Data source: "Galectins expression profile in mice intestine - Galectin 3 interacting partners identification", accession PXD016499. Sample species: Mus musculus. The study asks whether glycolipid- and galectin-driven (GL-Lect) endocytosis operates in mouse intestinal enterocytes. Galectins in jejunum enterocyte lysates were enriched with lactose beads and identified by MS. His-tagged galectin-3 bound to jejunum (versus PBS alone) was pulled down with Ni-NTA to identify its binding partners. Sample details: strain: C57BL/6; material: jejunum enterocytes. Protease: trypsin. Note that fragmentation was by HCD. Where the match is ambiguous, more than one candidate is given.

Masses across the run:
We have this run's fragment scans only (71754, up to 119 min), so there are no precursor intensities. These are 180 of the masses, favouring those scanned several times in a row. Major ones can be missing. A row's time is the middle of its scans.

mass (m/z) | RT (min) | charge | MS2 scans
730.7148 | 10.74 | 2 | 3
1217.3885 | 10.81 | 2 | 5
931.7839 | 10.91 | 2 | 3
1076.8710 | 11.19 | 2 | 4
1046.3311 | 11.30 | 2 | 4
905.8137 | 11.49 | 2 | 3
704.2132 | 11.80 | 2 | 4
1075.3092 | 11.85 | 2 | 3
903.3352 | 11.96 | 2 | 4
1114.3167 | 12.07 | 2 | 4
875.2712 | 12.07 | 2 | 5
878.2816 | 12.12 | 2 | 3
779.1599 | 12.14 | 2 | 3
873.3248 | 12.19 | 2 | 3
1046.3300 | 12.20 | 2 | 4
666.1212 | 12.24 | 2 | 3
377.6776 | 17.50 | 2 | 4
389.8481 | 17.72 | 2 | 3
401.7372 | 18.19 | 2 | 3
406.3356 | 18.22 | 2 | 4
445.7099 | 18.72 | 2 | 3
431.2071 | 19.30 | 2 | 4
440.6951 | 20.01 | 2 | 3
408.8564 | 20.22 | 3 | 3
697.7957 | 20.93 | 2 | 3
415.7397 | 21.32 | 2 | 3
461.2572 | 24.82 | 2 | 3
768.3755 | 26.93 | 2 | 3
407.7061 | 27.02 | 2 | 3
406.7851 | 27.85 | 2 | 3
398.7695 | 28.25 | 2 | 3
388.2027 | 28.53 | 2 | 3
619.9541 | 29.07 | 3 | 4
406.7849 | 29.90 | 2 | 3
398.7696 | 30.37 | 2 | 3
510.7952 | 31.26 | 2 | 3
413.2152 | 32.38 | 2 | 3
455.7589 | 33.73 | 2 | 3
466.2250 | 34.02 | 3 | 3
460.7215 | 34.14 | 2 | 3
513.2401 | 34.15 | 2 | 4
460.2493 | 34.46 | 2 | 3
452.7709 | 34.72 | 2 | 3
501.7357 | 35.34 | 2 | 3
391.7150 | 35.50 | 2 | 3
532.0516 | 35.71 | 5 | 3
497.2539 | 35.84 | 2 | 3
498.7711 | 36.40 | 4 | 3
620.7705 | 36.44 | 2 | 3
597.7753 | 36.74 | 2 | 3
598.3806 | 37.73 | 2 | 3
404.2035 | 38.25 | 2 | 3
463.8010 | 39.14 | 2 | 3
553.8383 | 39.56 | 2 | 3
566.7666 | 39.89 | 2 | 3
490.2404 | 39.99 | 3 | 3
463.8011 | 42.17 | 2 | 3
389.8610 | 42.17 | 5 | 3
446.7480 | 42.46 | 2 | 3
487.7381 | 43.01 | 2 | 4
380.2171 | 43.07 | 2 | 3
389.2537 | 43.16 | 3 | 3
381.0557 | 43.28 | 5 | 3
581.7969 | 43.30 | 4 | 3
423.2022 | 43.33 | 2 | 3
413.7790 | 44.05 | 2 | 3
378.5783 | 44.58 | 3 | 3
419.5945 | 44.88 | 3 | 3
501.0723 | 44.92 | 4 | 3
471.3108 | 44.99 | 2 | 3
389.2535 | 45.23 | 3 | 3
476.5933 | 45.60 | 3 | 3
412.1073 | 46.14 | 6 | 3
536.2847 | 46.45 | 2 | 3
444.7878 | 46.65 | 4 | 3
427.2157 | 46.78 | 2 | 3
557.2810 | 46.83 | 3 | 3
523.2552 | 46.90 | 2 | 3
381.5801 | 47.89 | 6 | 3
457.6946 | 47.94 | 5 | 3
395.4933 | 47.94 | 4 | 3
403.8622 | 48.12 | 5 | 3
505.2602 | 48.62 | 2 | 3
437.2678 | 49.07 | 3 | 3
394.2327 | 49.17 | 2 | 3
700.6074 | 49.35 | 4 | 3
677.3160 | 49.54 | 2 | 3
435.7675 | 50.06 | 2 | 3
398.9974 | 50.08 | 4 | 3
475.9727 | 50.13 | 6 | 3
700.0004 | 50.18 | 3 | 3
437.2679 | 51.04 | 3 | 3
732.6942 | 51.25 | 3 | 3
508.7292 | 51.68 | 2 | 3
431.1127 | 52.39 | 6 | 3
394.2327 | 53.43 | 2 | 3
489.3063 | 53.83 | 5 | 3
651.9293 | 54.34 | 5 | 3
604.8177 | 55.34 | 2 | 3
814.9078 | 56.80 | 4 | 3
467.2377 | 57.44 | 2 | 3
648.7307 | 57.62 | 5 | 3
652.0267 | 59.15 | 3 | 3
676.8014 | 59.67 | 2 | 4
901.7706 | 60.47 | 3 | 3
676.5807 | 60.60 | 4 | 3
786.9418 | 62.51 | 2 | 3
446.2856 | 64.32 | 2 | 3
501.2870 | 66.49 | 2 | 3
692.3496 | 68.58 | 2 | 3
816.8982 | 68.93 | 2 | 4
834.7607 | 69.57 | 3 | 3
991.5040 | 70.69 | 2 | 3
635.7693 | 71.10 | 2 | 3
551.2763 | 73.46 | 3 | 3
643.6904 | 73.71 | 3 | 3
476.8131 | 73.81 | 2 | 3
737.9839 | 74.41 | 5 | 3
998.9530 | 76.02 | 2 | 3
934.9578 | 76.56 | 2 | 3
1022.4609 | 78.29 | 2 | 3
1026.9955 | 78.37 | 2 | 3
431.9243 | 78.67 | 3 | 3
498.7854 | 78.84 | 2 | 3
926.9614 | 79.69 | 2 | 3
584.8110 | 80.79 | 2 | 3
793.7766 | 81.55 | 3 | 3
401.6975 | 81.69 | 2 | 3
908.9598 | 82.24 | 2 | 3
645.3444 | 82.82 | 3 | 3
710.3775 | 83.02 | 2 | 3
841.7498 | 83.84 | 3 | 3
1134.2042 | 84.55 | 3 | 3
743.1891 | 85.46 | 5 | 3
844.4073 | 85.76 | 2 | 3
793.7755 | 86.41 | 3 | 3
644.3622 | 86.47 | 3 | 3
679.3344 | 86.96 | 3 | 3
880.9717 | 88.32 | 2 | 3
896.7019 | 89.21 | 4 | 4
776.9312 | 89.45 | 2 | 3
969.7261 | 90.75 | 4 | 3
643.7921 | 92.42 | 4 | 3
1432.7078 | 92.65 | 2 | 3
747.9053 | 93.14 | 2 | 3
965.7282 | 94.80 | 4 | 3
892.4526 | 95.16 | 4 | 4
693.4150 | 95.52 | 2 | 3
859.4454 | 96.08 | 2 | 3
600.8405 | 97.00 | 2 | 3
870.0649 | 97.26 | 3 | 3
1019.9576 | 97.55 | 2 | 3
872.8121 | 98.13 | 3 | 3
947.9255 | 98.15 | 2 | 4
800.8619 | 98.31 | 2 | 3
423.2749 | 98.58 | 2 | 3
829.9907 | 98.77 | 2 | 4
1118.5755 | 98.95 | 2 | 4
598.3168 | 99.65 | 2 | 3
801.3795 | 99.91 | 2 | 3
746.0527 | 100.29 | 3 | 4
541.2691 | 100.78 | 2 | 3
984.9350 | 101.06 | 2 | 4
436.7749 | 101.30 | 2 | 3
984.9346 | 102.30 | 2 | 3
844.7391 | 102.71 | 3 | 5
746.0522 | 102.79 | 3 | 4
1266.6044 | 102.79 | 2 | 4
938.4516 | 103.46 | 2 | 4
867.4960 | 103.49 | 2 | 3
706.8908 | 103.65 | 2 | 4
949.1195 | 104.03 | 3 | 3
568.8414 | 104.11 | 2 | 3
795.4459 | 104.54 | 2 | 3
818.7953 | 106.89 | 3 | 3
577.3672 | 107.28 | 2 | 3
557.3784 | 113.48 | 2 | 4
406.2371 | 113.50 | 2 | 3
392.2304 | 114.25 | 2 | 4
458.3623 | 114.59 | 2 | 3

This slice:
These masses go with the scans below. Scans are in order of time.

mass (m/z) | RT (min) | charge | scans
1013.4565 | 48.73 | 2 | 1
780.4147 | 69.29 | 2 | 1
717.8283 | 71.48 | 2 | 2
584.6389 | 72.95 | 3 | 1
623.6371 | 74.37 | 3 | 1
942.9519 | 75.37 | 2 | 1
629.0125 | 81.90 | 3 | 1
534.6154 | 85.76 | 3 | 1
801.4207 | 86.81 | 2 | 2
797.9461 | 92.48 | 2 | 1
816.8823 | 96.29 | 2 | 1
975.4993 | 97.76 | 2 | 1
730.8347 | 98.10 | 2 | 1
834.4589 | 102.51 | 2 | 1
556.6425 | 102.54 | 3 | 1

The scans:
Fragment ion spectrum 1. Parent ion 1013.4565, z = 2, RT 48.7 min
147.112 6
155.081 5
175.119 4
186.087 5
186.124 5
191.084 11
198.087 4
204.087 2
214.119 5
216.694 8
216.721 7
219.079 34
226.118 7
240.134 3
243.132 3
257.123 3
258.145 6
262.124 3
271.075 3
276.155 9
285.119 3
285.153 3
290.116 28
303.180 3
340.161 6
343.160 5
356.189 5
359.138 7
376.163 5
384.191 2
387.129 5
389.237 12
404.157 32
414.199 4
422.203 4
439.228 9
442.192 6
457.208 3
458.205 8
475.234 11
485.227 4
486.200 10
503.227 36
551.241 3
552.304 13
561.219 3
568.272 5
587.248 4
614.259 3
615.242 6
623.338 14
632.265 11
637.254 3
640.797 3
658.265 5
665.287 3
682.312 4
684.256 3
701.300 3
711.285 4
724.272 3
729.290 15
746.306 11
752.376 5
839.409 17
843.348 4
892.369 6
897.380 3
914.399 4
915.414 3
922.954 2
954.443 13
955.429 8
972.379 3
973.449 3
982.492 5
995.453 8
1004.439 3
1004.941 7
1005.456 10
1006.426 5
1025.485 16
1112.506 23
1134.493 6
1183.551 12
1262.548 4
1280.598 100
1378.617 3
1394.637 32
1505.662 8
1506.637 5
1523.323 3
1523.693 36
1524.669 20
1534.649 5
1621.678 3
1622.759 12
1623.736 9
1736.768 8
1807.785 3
Putative IDs:
1. M(+15.99)AANVENPASADSEAYIEK	0.99
Peak identities: {"y(1)": 147.112, "y(2)": 276.155, "y(3)": 389.237, "y(4)": 552.304, "y(5)": 623.338, "y(6)": 752.376, "y(7)": 839.409, "y(8)": 954.443, "y(9)": 1025.485, "y(10)": 1112.506, "y(11)": 1183.551, "y(12)": 1280.598, "y(12)^2": 640.797, "y(13)": 1394.637, "y(14)": 1523.693, "y(15)": 1622.759, "y(16)": 1736.768, "b(2)": 219.079, "b(3)": 290.116, "b(4)": 404.157, "b(5)": 503.227, "b(6)": 632.265, "b(7)": 746.306, "b(9)": 914.399, "y(2)-18": 258.145, "y(14)-18": 1505.662, "y(14)-17": 1506.637, "b(2)-64": 155.081, "b(3)-64": 226.118, "b(4)-64": 340.161, "b(4)-17": 387.129, "b(5)-64": 439.228, "b(5)-17": 486.200, "b(6)-64": 568.272, "b(6)-18": 614.259, "b(6)-17": 615.242, "b(7)-64": 682.312, "b(7)-17": 729.290, "b(9)-17": 897.380, "a(2)": 191.084, "a(3)": 262.124, "a(4)": 376.163, "a(5)": 475.234, "p-18^2": 1004.439, "p-17^2": 1004.941, "internal AN": 186.087, "internal NV-28": 186.124, "internal NV": 214.119, "internal IE": 243.132, "internal AAN": 257.123, "internal ANV": 285.153, "internal NVE": 343.160, "internal AANV": 356.189, "internal ANVE": 414.199, "internal PASAD": 442.192}

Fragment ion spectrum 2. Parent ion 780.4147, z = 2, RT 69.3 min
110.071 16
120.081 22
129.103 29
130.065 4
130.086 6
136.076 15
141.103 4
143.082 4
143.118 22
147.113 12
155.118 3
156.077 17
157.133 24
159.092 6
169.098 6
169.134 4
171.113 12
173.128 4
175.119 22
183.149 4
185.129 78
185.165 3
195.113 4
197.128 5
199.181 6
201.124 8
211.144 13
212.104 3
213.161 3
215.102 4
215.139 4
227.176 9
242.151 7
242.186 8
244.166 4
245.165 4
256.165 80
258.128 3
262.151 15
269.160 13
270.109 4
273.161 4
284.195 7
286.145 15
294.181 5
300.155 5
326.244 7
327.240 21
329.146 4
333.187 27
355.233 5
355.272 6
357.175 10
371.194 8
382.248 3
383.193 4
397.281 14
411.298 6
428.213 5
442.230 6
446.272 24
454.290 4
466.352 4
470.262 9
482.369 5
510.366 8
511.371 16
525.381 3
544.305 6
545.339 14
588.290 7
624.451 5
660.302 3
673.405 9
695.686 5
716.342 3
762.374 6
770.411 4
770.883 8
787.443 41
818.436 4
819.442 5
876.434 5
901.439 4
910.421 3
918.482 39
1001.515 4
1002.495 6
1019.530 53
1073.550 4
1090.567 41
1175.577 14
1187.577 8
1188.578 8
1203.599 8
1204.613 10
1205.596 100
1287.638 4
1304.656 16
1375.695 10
Putative IDs:
1. LAAVDATMNQVLASR	0.99
Peak identities: {"y(1)": 175.119, "y(2)": 262.151, "y(3)": 333.187, "y(4)": 446.272, "y(5)": 545.339, "y(6)": 673.405, "y(7)": 787.443, "y(8)": 918.482, "y(9)": 1019.530, "y(10)": 1090.567, "y(11)": 1205.596, "y(12)": 1304.656, "y(13)": 1375.695, "b(2)": 185.129, "b(3)": 256.165, "b(4)": 355.233, "b(5)": 470.262, "y(7)-17": 770.411, "y(9)-18": 1001.515, "y(9)-17": 1002.495, "y(11)-18": 1187.577, "y(11)-17": 1188.578, "y(12)-17": 1287.638, "a(2)": 157.133, "a(4)": 327.240, "internal AA": 143.082, "internal AV-28": 143.118, "internal AV": 171.113, "internal VL-28": 185.165, "internal VL": 213.161, "internal VD": 215.102, "internal AAV": 242.151, "internal VLA": 284.195, "internal AAVD": 357.175}

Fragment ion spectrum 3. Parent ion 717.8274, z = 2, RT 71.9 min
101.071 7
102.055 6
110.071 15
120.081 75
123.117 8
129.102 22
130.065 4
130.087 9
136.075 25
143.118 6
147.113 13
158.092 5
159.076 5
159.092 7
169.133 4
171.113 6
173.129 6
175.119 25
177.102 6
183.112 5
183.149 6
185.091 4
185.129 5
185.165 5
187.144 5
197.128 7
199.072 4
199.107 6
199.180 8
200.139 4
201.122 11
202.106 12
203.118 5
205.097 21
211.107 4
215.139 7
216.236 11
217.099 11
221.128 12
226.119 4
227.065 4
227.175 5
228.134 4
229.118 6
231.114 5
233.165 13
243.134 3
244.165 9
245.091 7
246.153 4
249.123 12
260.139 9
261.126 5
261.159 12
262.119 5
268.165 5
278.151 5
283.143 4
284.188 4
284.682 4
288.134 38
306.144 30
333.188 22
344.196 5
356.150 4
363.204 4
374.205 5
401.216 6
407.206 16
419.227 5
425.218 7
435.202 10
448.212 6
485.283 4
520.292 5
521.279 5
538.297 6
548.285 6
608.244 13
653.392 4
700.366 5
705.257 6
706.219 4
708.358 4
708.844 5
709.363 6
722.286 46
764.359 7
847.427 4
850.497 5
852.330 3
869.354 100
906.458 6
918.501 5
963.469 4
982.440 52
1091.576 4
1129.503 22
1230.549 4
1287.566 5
Putative IDs:
1. FGTFLFNC(+57.02)DSAR	0.99
Peak identities: {"y(1)": 175.119, "y(2)": 246.153, "y(3)": 333.188, "y(4)": 448.212, "y(5)": 608.244, "y(6)": 722.286, "y(7)": 869.354, "y(8)": 982.440, "y(9)": 1129.503, "y(10)": 1230.549, "y(11)": 1287.566, "b(2)": 205.097, "b(3)": 306.144, "y(1)-17": 158.092, "y(6)-17": 705.257, "y(7)-17": 852.330, "b(3)-18": 288.134, "b(4)-18": 435.202, "b(5)-18": 548.285, "a(2)": 177.102, "a(3)": 278.151, "internal GT": 159.076, "internal TF-28": 221.128, "internal TF-18": 231.114, "internal FL-28": 233.165, "internal TF": 249.123, "internal FL": 261.159, "internal FN": 262.119, "internal GTFL": 419.227, "F immonium": 120.081}

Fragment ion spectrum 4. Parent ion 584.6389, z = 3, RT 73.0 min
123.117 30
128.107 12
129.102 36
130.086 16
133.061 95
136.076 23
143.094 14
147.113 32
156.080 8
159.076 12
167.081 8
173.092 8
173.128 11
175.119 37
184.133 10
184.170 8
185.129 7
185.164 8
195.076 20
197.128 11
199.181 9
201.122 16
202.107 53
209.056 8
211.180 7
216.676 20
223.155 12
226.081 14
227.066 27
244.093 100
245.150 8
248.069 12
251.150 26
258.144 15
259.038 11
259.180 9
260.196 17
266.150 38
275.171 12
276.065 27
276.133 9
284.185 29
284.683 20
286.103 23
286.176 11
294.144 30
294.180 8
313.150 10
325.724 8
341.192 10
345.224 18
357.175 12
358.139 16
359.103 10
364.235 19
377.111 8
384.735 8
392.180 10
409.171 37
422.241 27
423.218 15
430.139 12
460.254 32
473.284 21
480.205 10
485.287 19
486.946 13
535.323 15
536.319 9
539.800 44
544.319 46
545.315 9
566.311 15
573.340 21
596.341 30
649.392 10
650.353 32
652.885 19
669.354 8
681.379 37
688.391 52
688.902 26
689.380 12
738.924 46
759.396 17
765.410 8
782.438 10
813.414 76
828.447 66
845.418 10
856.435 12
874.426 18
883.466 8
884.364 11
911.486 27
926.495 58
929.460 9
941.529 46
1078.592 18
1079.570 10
Putative IDs:
1. DC(+57.02)TALLHLFHAAVQR	0.99
Peak identities: {"y(1)": 175.119, "y(4)": 473.284, "y(5)": 544.319, "y(6)": 681.379, "y(6)^2": 341.192, "y(7)": 828.447, "y(8)": 941.529, "y(9)": 1078.592, "y(9)^2": 539.800, "y(10)^2": 596.341, "y(11)^2": 652.885, "y(13)^2": 738.924, "b(2)": 276.065, "b(3)": 377.111, "b(3)-18": 359.103, "b(4)-18": 430.139, "a(2)": 248.069, "internal TAL": 286.176, "internal LLH": 364.235}
Likely co-fragmented peptide: DQIYDIFQK, charge 2, m/z 585.30; its peaks: y(1) 147.113, b(2) 244.093, y(2) 275.171, b(3) 357.175, y(3) 422.241, y(4) 535.323, y(5) 650.353, y(6) 813.414, y(7) 926.495

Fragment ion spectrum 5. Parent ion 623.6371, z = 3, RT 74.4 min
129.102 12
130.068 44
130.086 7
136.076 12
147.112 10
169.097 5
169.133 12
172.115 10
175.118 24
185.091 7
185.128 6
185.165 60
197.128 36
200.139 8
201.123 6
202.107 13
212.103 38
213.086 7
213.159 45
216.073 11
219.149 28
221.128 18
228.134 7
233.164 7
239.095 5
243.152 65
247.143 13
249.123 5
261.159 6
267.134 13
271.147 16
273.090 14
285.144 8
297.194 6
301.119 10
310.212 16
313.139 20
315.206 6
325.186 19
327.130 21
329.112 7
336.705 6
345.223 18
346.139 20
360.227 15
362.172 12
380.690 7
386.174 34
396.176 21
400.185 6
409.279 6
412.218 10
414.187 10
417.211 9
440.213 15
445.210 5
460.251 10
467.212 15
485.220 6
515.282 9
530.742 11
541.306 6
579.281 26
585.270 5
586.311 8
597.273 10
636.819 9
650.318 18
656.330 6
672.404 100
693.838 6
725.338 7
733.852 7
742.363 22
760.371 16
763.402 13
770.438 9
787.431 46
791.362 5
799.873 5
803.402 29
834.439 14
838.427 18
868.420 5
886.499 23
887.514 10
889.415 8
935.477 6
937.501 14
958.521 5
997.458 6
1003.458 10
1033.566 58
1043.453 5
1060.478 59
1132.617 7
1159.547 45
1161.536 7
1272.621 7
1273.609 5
Putative IDs:
1. (+26.02)-IMDPNIVGNEHYDVAR	0.80
Peak identities: {"y(1)": 175.118, "y(3)": 345.223, "y(4)": 460.251, "y(6)": 760.371, "y(6)^2": 380.690, "y(7)": 889.415, "y(7)^2": 445.210, "y(8)": 1003.458, "y(9)": 1060.478, "y(9)^2": 530.742, "y(10)": 1159.547, "y(11)": 1272.621, "y(11)^2": 636.819, "y(12)^2": 693.838, "y(13)^2": 742.363, "y(14)^2": 799.873, "b(2)": 271.147, "b(3)": 386.174, "b(5)": 597.273, "y(9)-17": 1043.453, "y(13)-17^2": 733.852, "y(14)-17^2": 791.362, "a(2)": 243.152, "internal PNI": 325.186, "internal DPN": 327.130, "internal DPNI": 440.213, "Y immonium": 136.076}

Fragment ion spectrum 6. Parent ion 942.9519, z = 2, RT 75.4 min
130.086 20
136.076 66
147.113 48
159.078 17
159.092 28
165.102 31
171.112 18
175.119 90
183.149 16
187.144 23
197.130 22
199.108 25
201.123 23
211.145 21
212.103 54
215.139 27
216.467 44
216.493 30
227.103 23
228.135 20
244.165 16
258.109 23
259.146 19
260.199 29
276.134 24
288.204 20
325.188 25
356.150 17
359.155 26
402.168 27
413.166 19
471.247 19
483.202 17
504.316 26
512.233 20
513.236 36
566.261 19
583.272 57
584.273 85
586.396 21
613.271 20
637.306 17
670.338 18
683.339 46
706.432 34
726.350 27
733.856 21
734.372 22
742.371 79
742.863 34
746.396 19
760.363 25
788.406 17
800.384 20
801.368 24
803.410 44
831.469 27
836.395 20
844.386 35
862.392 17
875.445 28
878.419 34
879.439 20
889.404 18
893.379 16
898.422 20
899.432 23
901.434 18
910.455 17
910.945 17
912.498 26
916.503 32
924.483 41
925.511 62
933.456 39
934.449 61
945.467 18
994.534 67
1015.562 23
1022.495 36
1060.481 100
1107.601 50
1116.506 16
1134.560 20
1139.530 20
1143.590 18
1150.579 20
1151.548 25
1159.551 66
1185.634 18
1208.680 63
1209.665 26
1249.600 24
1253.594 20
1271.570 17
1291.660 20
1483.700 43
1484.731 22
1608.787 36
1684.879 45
Putative IDs:
1. (+26.02)-IM(+15.99)DPNIVGNEHYDVAR	0.40
Peak identities: {"y(1)": 175.119, "y(6)": 760.363, "y(7)": 889.404, "y(9)": 1060.481, "y(10)": 1159.551, "y(13)": 1483.700, "y(13)^2": 742.371, "b(3)": 402.168, "b(5)": 613.271, "b(6)": 726.350, "y(13)-17^2": 733.856, "a(2)": 259.146, "p-64^2": 910.945, "p-17^2": 934.449, "internal PNI": 325.188, "Y immonium": 136.076}

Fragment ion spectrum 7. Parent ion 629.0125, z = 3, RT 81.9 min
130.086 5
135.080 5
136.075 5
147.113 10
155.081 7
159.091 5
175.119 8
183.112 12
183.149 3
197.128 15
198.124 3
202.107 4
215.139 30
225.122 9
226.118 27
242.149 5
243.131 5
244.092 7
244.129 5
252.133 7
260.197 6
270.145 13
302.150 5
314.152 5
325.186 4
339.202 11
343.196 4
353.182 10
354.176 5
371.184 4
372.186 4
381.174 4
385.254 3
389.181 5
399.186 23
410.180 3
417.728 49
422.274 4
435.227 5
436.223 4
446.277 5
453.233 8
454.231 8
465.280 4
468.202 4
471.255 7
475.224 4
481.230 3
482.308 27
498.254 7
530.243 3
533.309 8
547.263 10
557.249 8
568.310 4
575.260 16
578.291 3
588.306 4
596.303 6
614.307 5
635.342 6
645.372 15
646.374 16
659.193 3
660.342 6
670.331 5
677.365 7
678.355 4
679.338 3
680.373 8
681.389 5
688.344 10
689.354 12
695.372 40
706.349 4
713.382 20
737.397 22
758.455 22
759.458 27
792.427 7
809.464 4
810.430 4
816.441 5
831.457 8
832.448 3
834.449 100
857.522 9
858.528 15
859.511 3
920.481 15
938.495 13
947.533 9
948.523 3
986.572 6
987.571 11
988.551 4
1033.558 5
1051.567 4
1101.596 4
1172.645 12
Putative IDs:
1. ELQDKVPQLPGFSWIK	0.99
Peak identities: {"y(1)": 147.113, "y(2)": 260.197, "y(3)": 446.277, "y(4)": 533.309, "y(5)": 680.373, "y(6)": 737.397, "y(7)": 834.449, "y(7)^2": 417.728, "y(8)": 947.533, "y(10)": 1172.645, "b(2)": 243.131, "b(5)": 614.307, "b(6)": 713.382, "b(7)": 810.430, "b(8)": 938.495, "b(9)": 1051.567, "y(1)-17": 130.086, "y(7)-18": 816.441, "b(2)-18": 225.122, "b(3)-18": 353.182, "b(4)-18": 468.202, "b(5)-18": 596.303, "b(6)-18": 695.372, "b(7)-18": 792.427, "b(8)-18": 920.481, "b(9)-18": 1033.558, "a(2)": 215.139, "a(3)": 343.196, "internal PG": 155.081, "internal VP": 197.128, "internal PQ-28": 198.124, "internal PQ": 226.118, "internal LQ": 242.149, "internal QD": 244.092, "internal DK": 244.129, "internal PGF": 302.150, "internal VPQ": 325.186, "internal PQL": 339.202, "internal QDK": 372.186, "internal PGFS": 389.181, "internal QDKV": 471.255, "internal PGFSW": 575.260, "internal PGFSWI": 688.344, "W immonium": 159.091}

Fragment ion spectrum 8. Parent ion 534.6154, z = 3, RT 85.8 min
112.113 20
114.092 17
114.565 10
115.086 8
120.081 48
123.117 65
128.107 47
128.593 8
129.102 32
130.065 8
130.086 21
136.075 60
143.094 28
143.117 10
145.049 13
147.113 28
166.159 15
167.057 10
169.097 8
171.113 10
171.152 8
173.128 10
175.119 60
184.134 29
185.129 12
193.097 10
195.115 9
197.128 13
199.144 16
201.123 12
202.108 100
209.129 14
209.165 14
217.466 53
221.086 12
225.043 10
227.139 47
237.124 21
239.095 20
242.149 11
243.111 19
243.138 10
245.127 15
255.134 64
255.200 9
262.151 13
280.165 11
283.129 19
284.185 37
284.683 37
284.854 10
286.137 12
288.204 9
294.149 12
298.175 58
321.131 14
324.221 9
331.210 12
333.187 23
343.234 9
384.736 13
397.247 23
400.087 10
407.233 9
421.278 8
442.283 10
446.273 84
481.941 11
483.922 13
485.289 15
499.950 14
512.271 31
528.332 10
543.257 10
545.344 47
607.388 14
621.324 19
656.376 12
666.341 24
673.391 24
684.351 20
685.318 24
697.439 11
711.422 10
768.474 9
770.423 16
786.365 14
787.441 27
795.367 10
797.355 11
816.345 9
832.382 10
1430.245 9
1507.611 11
Against scan 2, the neutral mass is about 42.01 Da heavier. Shared peaks include scan 2's y(1), y(2), y(3), y(4), y(5), y(6) and y(7). Shifted by that mass: scan 2's b(2) to 227.139, b(3) to 298.175, b(4) to 397.247, b(5) to 512.271.
Putative IDs:
1. (+42.01)-LAAVDATMNQVLASR	0.80
Peak identities: {"y(1)": 175.119, "y(2)": 262.151, "y(3)": 333.187, "y(4)": 446.273, "y(5)": 545.344, "y(6)": 673.391, "y(7)": 787.441, "b(2)": 227.139, "b(3)": 298.175, "b(4)": 397.247, "b(5)": 512.271, "b(7)": 684.351, "y(2)-17": 245.127, "y(6)-17": 656.376, "y(7)-17": 770.423, "b(2)-18": 209.129, "b(3)-18": 280.165, "b(7)-18": 666.341, "a(1)": 128.107, "a(2)": 199.144, "internal AAV": 242.149}

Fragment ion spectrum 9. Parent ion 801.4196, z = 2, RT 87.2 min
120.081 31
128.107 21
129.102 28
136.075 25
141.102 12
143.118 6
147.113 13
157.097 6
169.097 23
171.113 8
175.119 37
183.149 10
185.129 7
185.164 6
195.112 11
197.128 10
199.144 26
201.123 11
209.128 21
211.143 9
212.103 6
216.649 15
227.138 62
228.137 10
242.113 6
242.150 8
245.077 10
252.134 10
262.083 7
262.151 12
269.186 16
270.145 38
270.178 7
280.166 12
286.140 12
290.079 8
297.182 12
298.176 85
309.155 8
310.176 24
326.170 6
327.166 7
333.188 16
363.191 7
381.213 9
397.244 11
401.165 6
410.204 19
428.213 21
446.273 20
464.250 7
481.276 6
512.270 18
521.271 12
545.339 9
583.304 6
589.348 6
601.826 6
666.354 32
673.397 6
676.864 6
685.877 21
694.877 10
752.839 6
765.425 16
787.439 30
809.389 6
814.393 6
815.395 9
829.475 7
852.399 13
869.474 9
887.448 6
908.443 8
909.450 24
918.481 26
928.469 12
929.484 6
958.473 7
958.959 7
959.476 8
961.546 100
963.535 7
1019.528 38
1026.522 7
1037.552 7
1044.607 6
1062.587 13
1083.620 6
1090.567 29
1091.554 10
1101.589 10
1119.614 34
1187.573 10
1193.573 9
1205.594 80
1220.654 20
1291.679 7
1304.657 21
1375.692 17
Relative to scan 2, this peptide measures about 42.01 Da heavier. The peaks in common include that scan's y(6), y(7), y(8), y(9), y(10), y(11), y(12) and y(13). Moved by the same mass: scan 2's b(2) to 227.138, b(3) to 298.176, b(4) to 397.244, b(5) to 512.270.
Putative IDs:
1. (+42.01)-LAAVDATMNQVLASR	0.80
Peak identities: {"y(1)": 175.119, "y(2)": 262.151, "y(3)": 333.188, "y(4)": 446.273, "y(5)": 545.339, "y(6)": 673.397, "y(7)": 787.439, "y(8)": 918.481, "y(9)": 1019.528, "y(10)": 1090.567, "y(11)": 1205.594, "y(12)": 1304.657, "y(13)": 1375.692, "b(2)": 227.138, "b(3)": 298.176, "b(4)": 397.244, "b(5)": 512.270, "b(6)": 583.304, "b(8)": 815.395, "y(11)-18": 1187.573, "b(2)-18": 209.128, "b(3)-18": 280.166, "a(1)": 128.107, "a(2)": 199.144, "a(3)": 270.178, "internal AV-28": 143.118, "internal AV": 171.113, "internal LA": 185.129, "internal AAV": 242.150, "internal AVD": 286.140}

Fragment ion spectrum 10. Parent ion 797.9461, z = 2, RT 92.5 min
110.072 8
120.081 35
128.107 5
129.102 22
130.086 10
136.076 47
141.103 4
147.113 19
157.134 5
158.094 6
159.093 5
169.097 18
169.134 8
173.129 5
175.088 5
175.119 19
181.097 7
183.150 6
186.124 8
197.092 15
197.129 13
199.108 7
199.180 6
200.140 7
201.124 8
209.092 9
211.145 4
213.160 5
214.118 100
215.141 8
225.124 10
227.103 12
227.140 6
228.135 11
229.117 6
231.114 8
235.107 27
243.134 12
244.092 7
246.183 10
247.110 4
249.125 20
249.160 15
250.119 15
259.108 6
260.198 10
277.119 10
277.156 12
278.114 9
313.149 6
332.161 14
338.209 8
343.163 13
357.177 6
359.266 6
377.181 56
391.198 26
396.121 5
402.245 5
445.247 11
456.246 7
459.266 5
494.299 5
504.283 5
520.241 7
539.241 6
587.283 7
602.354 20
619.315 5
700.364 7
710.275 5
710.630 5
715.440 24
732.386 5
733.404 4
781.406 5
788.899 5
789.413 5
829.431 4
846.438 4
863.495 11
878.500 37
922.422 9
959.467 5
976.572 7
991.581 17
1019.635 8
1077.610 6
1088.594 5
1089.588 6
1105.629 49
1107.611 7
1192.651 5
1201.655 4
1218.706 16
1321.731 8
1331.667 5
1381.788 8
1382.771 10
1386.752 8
Putative IDs:
1. VNYLNLYINEVLK	0.99
Peak identities: {"y(1)": 147.113, "y(2)": 260.198, "y(3)": 359.266, "y(5)": 602.354, "y(6)": 715.440, "y(7)": 878.500, "y(8)": 991.581, "y(9)": 1105.629, "y(10)": 1218.706, "y(11)": 1381.788, "b(2)": 214.118, "b(3)": 377.181, "y(1)-18": 129.102, "y(1)-17": 130.086, "y(9)-17": 1088.594, "b(2)-17": 197.092, "b(5)-17": 587.283, "b(6)-17": 700.364, "b(9)-18": 1089.588, "a(2)": 186.124, "internal LN-28": 200.140, "internal EV-28": 201.124, "internal VL": 213.160, "internal LN": 228.135, "internal EV": 229.117, "internal NE": 244.092, "internal YL-28": 249.160, "internal NY-28": 250.119, "internal YL": 277.156, "internal NY": 278.114, "internal NEV": 343.163, "internal INE": 357.177, "internal NYL": 391.198, "internal INEV": 456.246, "internal YLNL": 504.283, "internal YINE": 520.241, "Y immonium": 136.076}

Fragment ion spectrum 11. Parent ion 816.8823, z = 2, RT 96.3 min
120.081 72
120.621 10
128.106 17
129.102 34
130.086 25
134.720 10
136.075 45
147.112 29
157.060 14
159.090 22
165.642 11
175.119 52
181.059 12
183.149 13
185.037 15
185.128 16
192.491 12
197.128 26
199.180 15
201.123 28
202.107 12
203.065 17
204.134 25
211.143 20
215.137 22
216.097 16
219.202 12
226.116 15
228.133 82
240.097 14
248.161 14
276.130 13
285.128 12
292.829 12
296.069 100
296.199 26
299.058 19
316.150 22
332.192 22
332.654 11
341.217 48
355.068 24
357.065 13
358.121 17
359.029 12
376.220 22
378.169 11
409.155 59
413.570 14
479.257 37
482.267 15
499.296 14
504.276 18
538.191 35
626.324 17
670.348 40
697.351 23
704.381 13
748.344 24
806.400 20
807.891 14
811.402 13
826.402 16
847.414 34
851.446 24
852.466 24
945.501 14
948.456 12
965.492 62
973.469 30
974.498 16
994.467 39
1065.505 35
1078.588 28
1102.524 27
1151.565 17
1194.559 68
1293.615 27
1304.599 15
Putative IDs:
1. SDLSQEFEAFFQGK	0.99
Peak identities: {"y(1)": 147.112, "y(2)": 204.134, "y(3)": 332.192, "y(4)": 479.257, "y(5)": 626.324, "y(7)": 826.402, "y(8)": 973.469, "y(9)": 1102.524, "b(2)": 203.065, "b(3)": 316.150, "y(1)-18": 129.102, "y(1)-17": 130.086, "p-18^2": 807.891, "F immonium": 120.081}

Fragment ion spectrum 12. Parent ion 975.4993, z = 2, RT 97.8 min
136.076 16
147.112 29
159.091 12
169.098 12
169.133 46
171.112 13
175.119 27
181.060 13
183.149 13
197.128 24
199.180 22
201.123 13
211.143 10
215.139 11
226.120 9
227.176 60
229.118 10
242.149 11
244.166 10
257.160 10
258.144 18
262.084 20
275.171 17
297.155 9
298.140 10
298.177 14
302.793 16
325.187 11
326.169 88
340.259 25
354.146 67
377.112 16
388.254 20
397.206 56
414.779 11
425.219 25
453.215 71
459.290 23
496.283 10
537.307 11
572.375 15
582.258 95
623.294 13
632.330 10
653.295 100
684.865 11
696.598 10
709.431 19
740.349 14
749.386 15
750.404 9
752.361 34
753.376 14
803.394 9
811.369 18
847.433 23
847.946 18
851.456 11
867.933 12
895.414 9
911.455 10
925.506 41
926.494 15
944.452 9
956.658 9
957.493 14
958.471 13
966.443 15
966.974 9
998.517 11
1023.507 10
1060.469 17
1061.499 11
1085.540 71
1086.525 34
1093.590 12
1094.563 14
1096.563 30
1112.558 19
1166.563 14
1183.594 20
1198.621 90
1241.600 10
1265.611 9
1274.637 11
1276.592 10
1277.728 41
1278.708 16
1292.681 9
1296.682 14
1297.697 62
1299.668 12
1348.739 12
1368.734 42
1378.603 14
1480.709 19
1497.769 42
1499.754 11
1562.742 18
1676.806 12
Putative IDs:
1. C(+39.99)LPVEAVLC(+57.02)SEHLALQK	0.70
Peak identities: {"y(1)": 147.112, "y(2)": 275.171, "y(3)": 388.254, "y(4)": 459.290, "y(5)": 572.375, "y(6)": 709.431, "y(8)": 925.506, "y(9)": 1085.540, "y(10)": 1198.621, "y(11)": 1297.697, "y(12)": 1368.734, "y(12)^2": 684.865, "y(13)": 1497.769, "y(13)^2": 749.386, "b(3)": 354.146, "b(4)": 453.215, "b(5)": 582.258, "b(6)": 653.295, "b(7)": 752.361, "b(12)": 1378.603, "b(14)": 1562.742, "y(2)-18": 257.160, "y(2)-17": 258.144, "b(8)-18": 847.433, "a(4)": 425.219, "p-17^2": 966.974, "internal PV-28": 169.133, "internal AV": 171.112, "internal LP-28": 183.149, "internal PV": 197.128, "internal VE-28": 201.123, "internal LP": 211.143, "internal VE": 229.118, "internal LQ": 242.149, "internal PVE": 326.169, "internal C(+57.02)SE": 377.112, "internal PVEA": 397.206}

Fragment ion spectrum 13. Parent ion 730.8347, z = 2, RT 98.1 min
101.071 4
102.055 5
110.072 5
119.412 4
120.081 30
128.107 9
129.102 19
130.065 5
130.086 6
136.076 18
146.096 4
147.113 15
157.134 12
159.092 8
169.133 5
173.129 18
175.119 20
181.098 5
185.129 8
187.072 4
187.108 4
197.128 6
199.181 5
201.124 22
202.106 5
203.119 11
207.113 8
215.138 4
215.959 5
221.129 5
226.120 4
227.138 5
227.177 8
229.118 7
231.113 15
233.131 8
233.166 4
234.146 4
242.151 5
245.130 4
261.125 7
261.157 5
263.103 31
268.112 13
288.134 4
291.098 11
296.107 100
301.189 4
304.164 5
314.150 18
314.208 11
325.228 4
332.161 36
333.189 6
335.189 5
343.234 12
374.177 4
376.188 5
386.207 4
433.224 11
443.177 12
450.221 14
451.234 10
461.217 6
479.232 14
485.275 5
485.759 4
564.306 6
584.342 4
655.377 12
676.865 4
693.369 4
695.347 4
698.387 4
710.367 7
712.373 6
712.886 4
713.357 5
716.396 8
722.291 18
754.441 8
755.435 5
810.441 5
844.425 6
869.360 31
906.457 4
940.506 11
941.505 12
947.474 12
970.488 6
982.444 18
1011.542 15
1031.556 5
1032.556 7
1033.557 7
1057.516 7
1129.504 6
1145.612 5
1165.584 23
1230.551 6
Against scan 3, this peptide measures about 26.01 Da heavier. Shared peaks include scan 3's y(1), y(3), y(6), y(7), y(8), y(9) and y(10). Moved by the same mass: scan 3's b(2) to 231.113, b(3) to 332.161.
Putative IDs:
1. (+26.02)-FGTFLFNC(+57.02)DSAR	0.85
Peak identities: {"y(1)": 175.119, "y(3)": 333.189, "y(6)": 722.291, "y(7)": 869.360, "y(8)": 982.444, "y(9)": 1129.504, "y(10)": 1230.551, "b(2)": 231.113, "b(3)": 332.161, "b(4)": 479.232, "b(3)-18": 314.150, "b(4)-18": 461.217, "a(1)": 146.096, "a(2)": 203.119, "a(3)": 304.164, "a(4)": 451.234, "F immonium": 120.081}

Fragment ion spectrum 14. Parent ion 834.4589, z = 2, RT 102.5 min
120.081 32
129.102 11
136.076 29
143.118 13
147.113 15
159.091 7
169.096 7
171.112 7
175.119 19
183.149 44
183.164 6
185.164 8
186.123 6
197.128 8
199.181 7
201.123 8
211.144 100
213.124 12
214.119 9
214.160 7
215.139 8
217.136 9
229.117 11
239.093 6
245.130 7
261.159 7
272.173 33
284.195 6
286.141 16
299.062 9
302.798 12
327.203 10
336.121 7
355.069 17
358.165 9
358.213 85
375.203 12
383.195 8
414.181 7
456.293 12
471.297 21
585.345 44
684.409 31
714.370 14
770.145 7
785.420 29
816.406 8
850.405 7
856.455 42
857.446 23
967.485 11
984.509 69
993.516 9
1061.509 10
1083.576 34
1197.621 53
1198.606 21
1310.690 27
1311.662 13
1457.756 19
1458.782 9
Putative IDs:
1. (+26.02)-LAFLNVQAAEEALPR	0.90
Peak identities: {"y(1)": 175.119, "y(2)": 272.173, "y(4)": 456.293, "y(6)": 714.370, "y(7)": 785.420, "y(8)": 856.455, "y(9)": 984.509, "y(11)": 1197.621, "y(12)": 1310.690, "y(13)": 1457.756, "b(2)": 211.144, "b(3)": 358.213, "b(4)": 471.297, "b(5)": 585.345, "b(6)": 684.409, "b(10)": 1083.576, "y(9)-17": 967.485, "a(2)": 183.149, "internal NV-28": 186.123, "internal NV": 214.119, "internal FL": 261.159, "internal LNV": 327.203, "internal FLN": 375.203, "F immonium": 120.081}

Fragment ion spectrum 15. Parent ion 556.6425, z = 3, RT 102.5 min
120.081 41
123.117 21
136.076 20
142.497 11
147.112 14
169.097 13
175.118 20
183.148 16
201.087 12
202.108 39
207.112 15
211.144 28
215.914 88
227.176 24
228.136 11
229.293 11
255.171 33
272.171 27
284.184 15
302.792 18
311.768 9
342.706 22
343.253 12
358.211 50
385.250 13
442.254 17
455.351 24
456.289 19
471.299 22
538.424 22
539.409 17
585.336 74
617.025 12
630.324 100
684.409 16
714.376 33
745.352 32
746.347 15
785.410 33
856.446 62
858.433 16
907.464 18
Same neutral mass as scan 14, in a different charge state and at about the same time. The peaks in common include that scan's b(5), b(6), y(1), y(2), y(4), y(6), y(7) and y(8).
Putative IDs:
1. (+26.02)-LAFLNVQAAEEALPR	0.85
Peak identities: {"y(1)": 175.118, "y(2)": 272.171, "y(3)": 385.250, "y(4)": 456.289, "y(6)": 714.376, "y(7)": 785.410, "y(8)": 856.446, "b(2)": 211.144, "b(3)": 358.211, "b(4)": 471.299, "b(5)": 585.336, "b(6)": 684.409, "a(2)": 183.148, "internal AE": 201.087, "F immonium": 120.081}

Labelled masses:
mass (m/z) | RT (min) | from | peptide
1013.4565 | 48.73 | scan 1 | M(+15.99)AANVENPASADSEAYIEK
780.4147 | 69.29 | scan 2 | LAAVDATMNQVLASR
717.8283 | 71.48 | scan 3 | FGTFLFNC(+57.02)DSAR
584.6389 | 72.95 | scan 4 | DC(+57.02)TALLHLFHAAVQR
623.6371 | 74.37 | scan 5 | (+26.02)-IMDPNIVGNEHYDVAR (uncertain)
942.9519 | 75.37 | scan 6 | (+26.02)-IM(+15.99)DPNIVGNEHYDVAR (only a guess)
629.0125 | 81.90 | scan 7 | ELQDKVPQLPGFSWIK
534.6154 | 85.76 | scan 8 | (+42.01)-LAAVDATMNQVLASR (uncertain)
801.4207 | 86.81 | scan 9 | (+42.01)-LAAVDATMNQVLASR (uncertain)
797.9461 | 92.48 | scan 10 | VNYLNLYINEVLK
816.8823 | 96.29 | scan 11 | SDLSQEFEAFFQGK
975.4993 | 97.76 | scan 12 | C(+39.99)LPVEAVLC(+57.02)SEHLALQK (uncertain)
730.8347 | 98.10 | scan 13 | (+26.02)-FGTFLFNC(+57.02)DSAR
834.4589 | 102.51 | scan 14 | (+26.02)-LAFLNVQAAEEALPR
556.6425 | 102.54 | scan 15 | (+26.02)-LAFLNVQAAEEALPR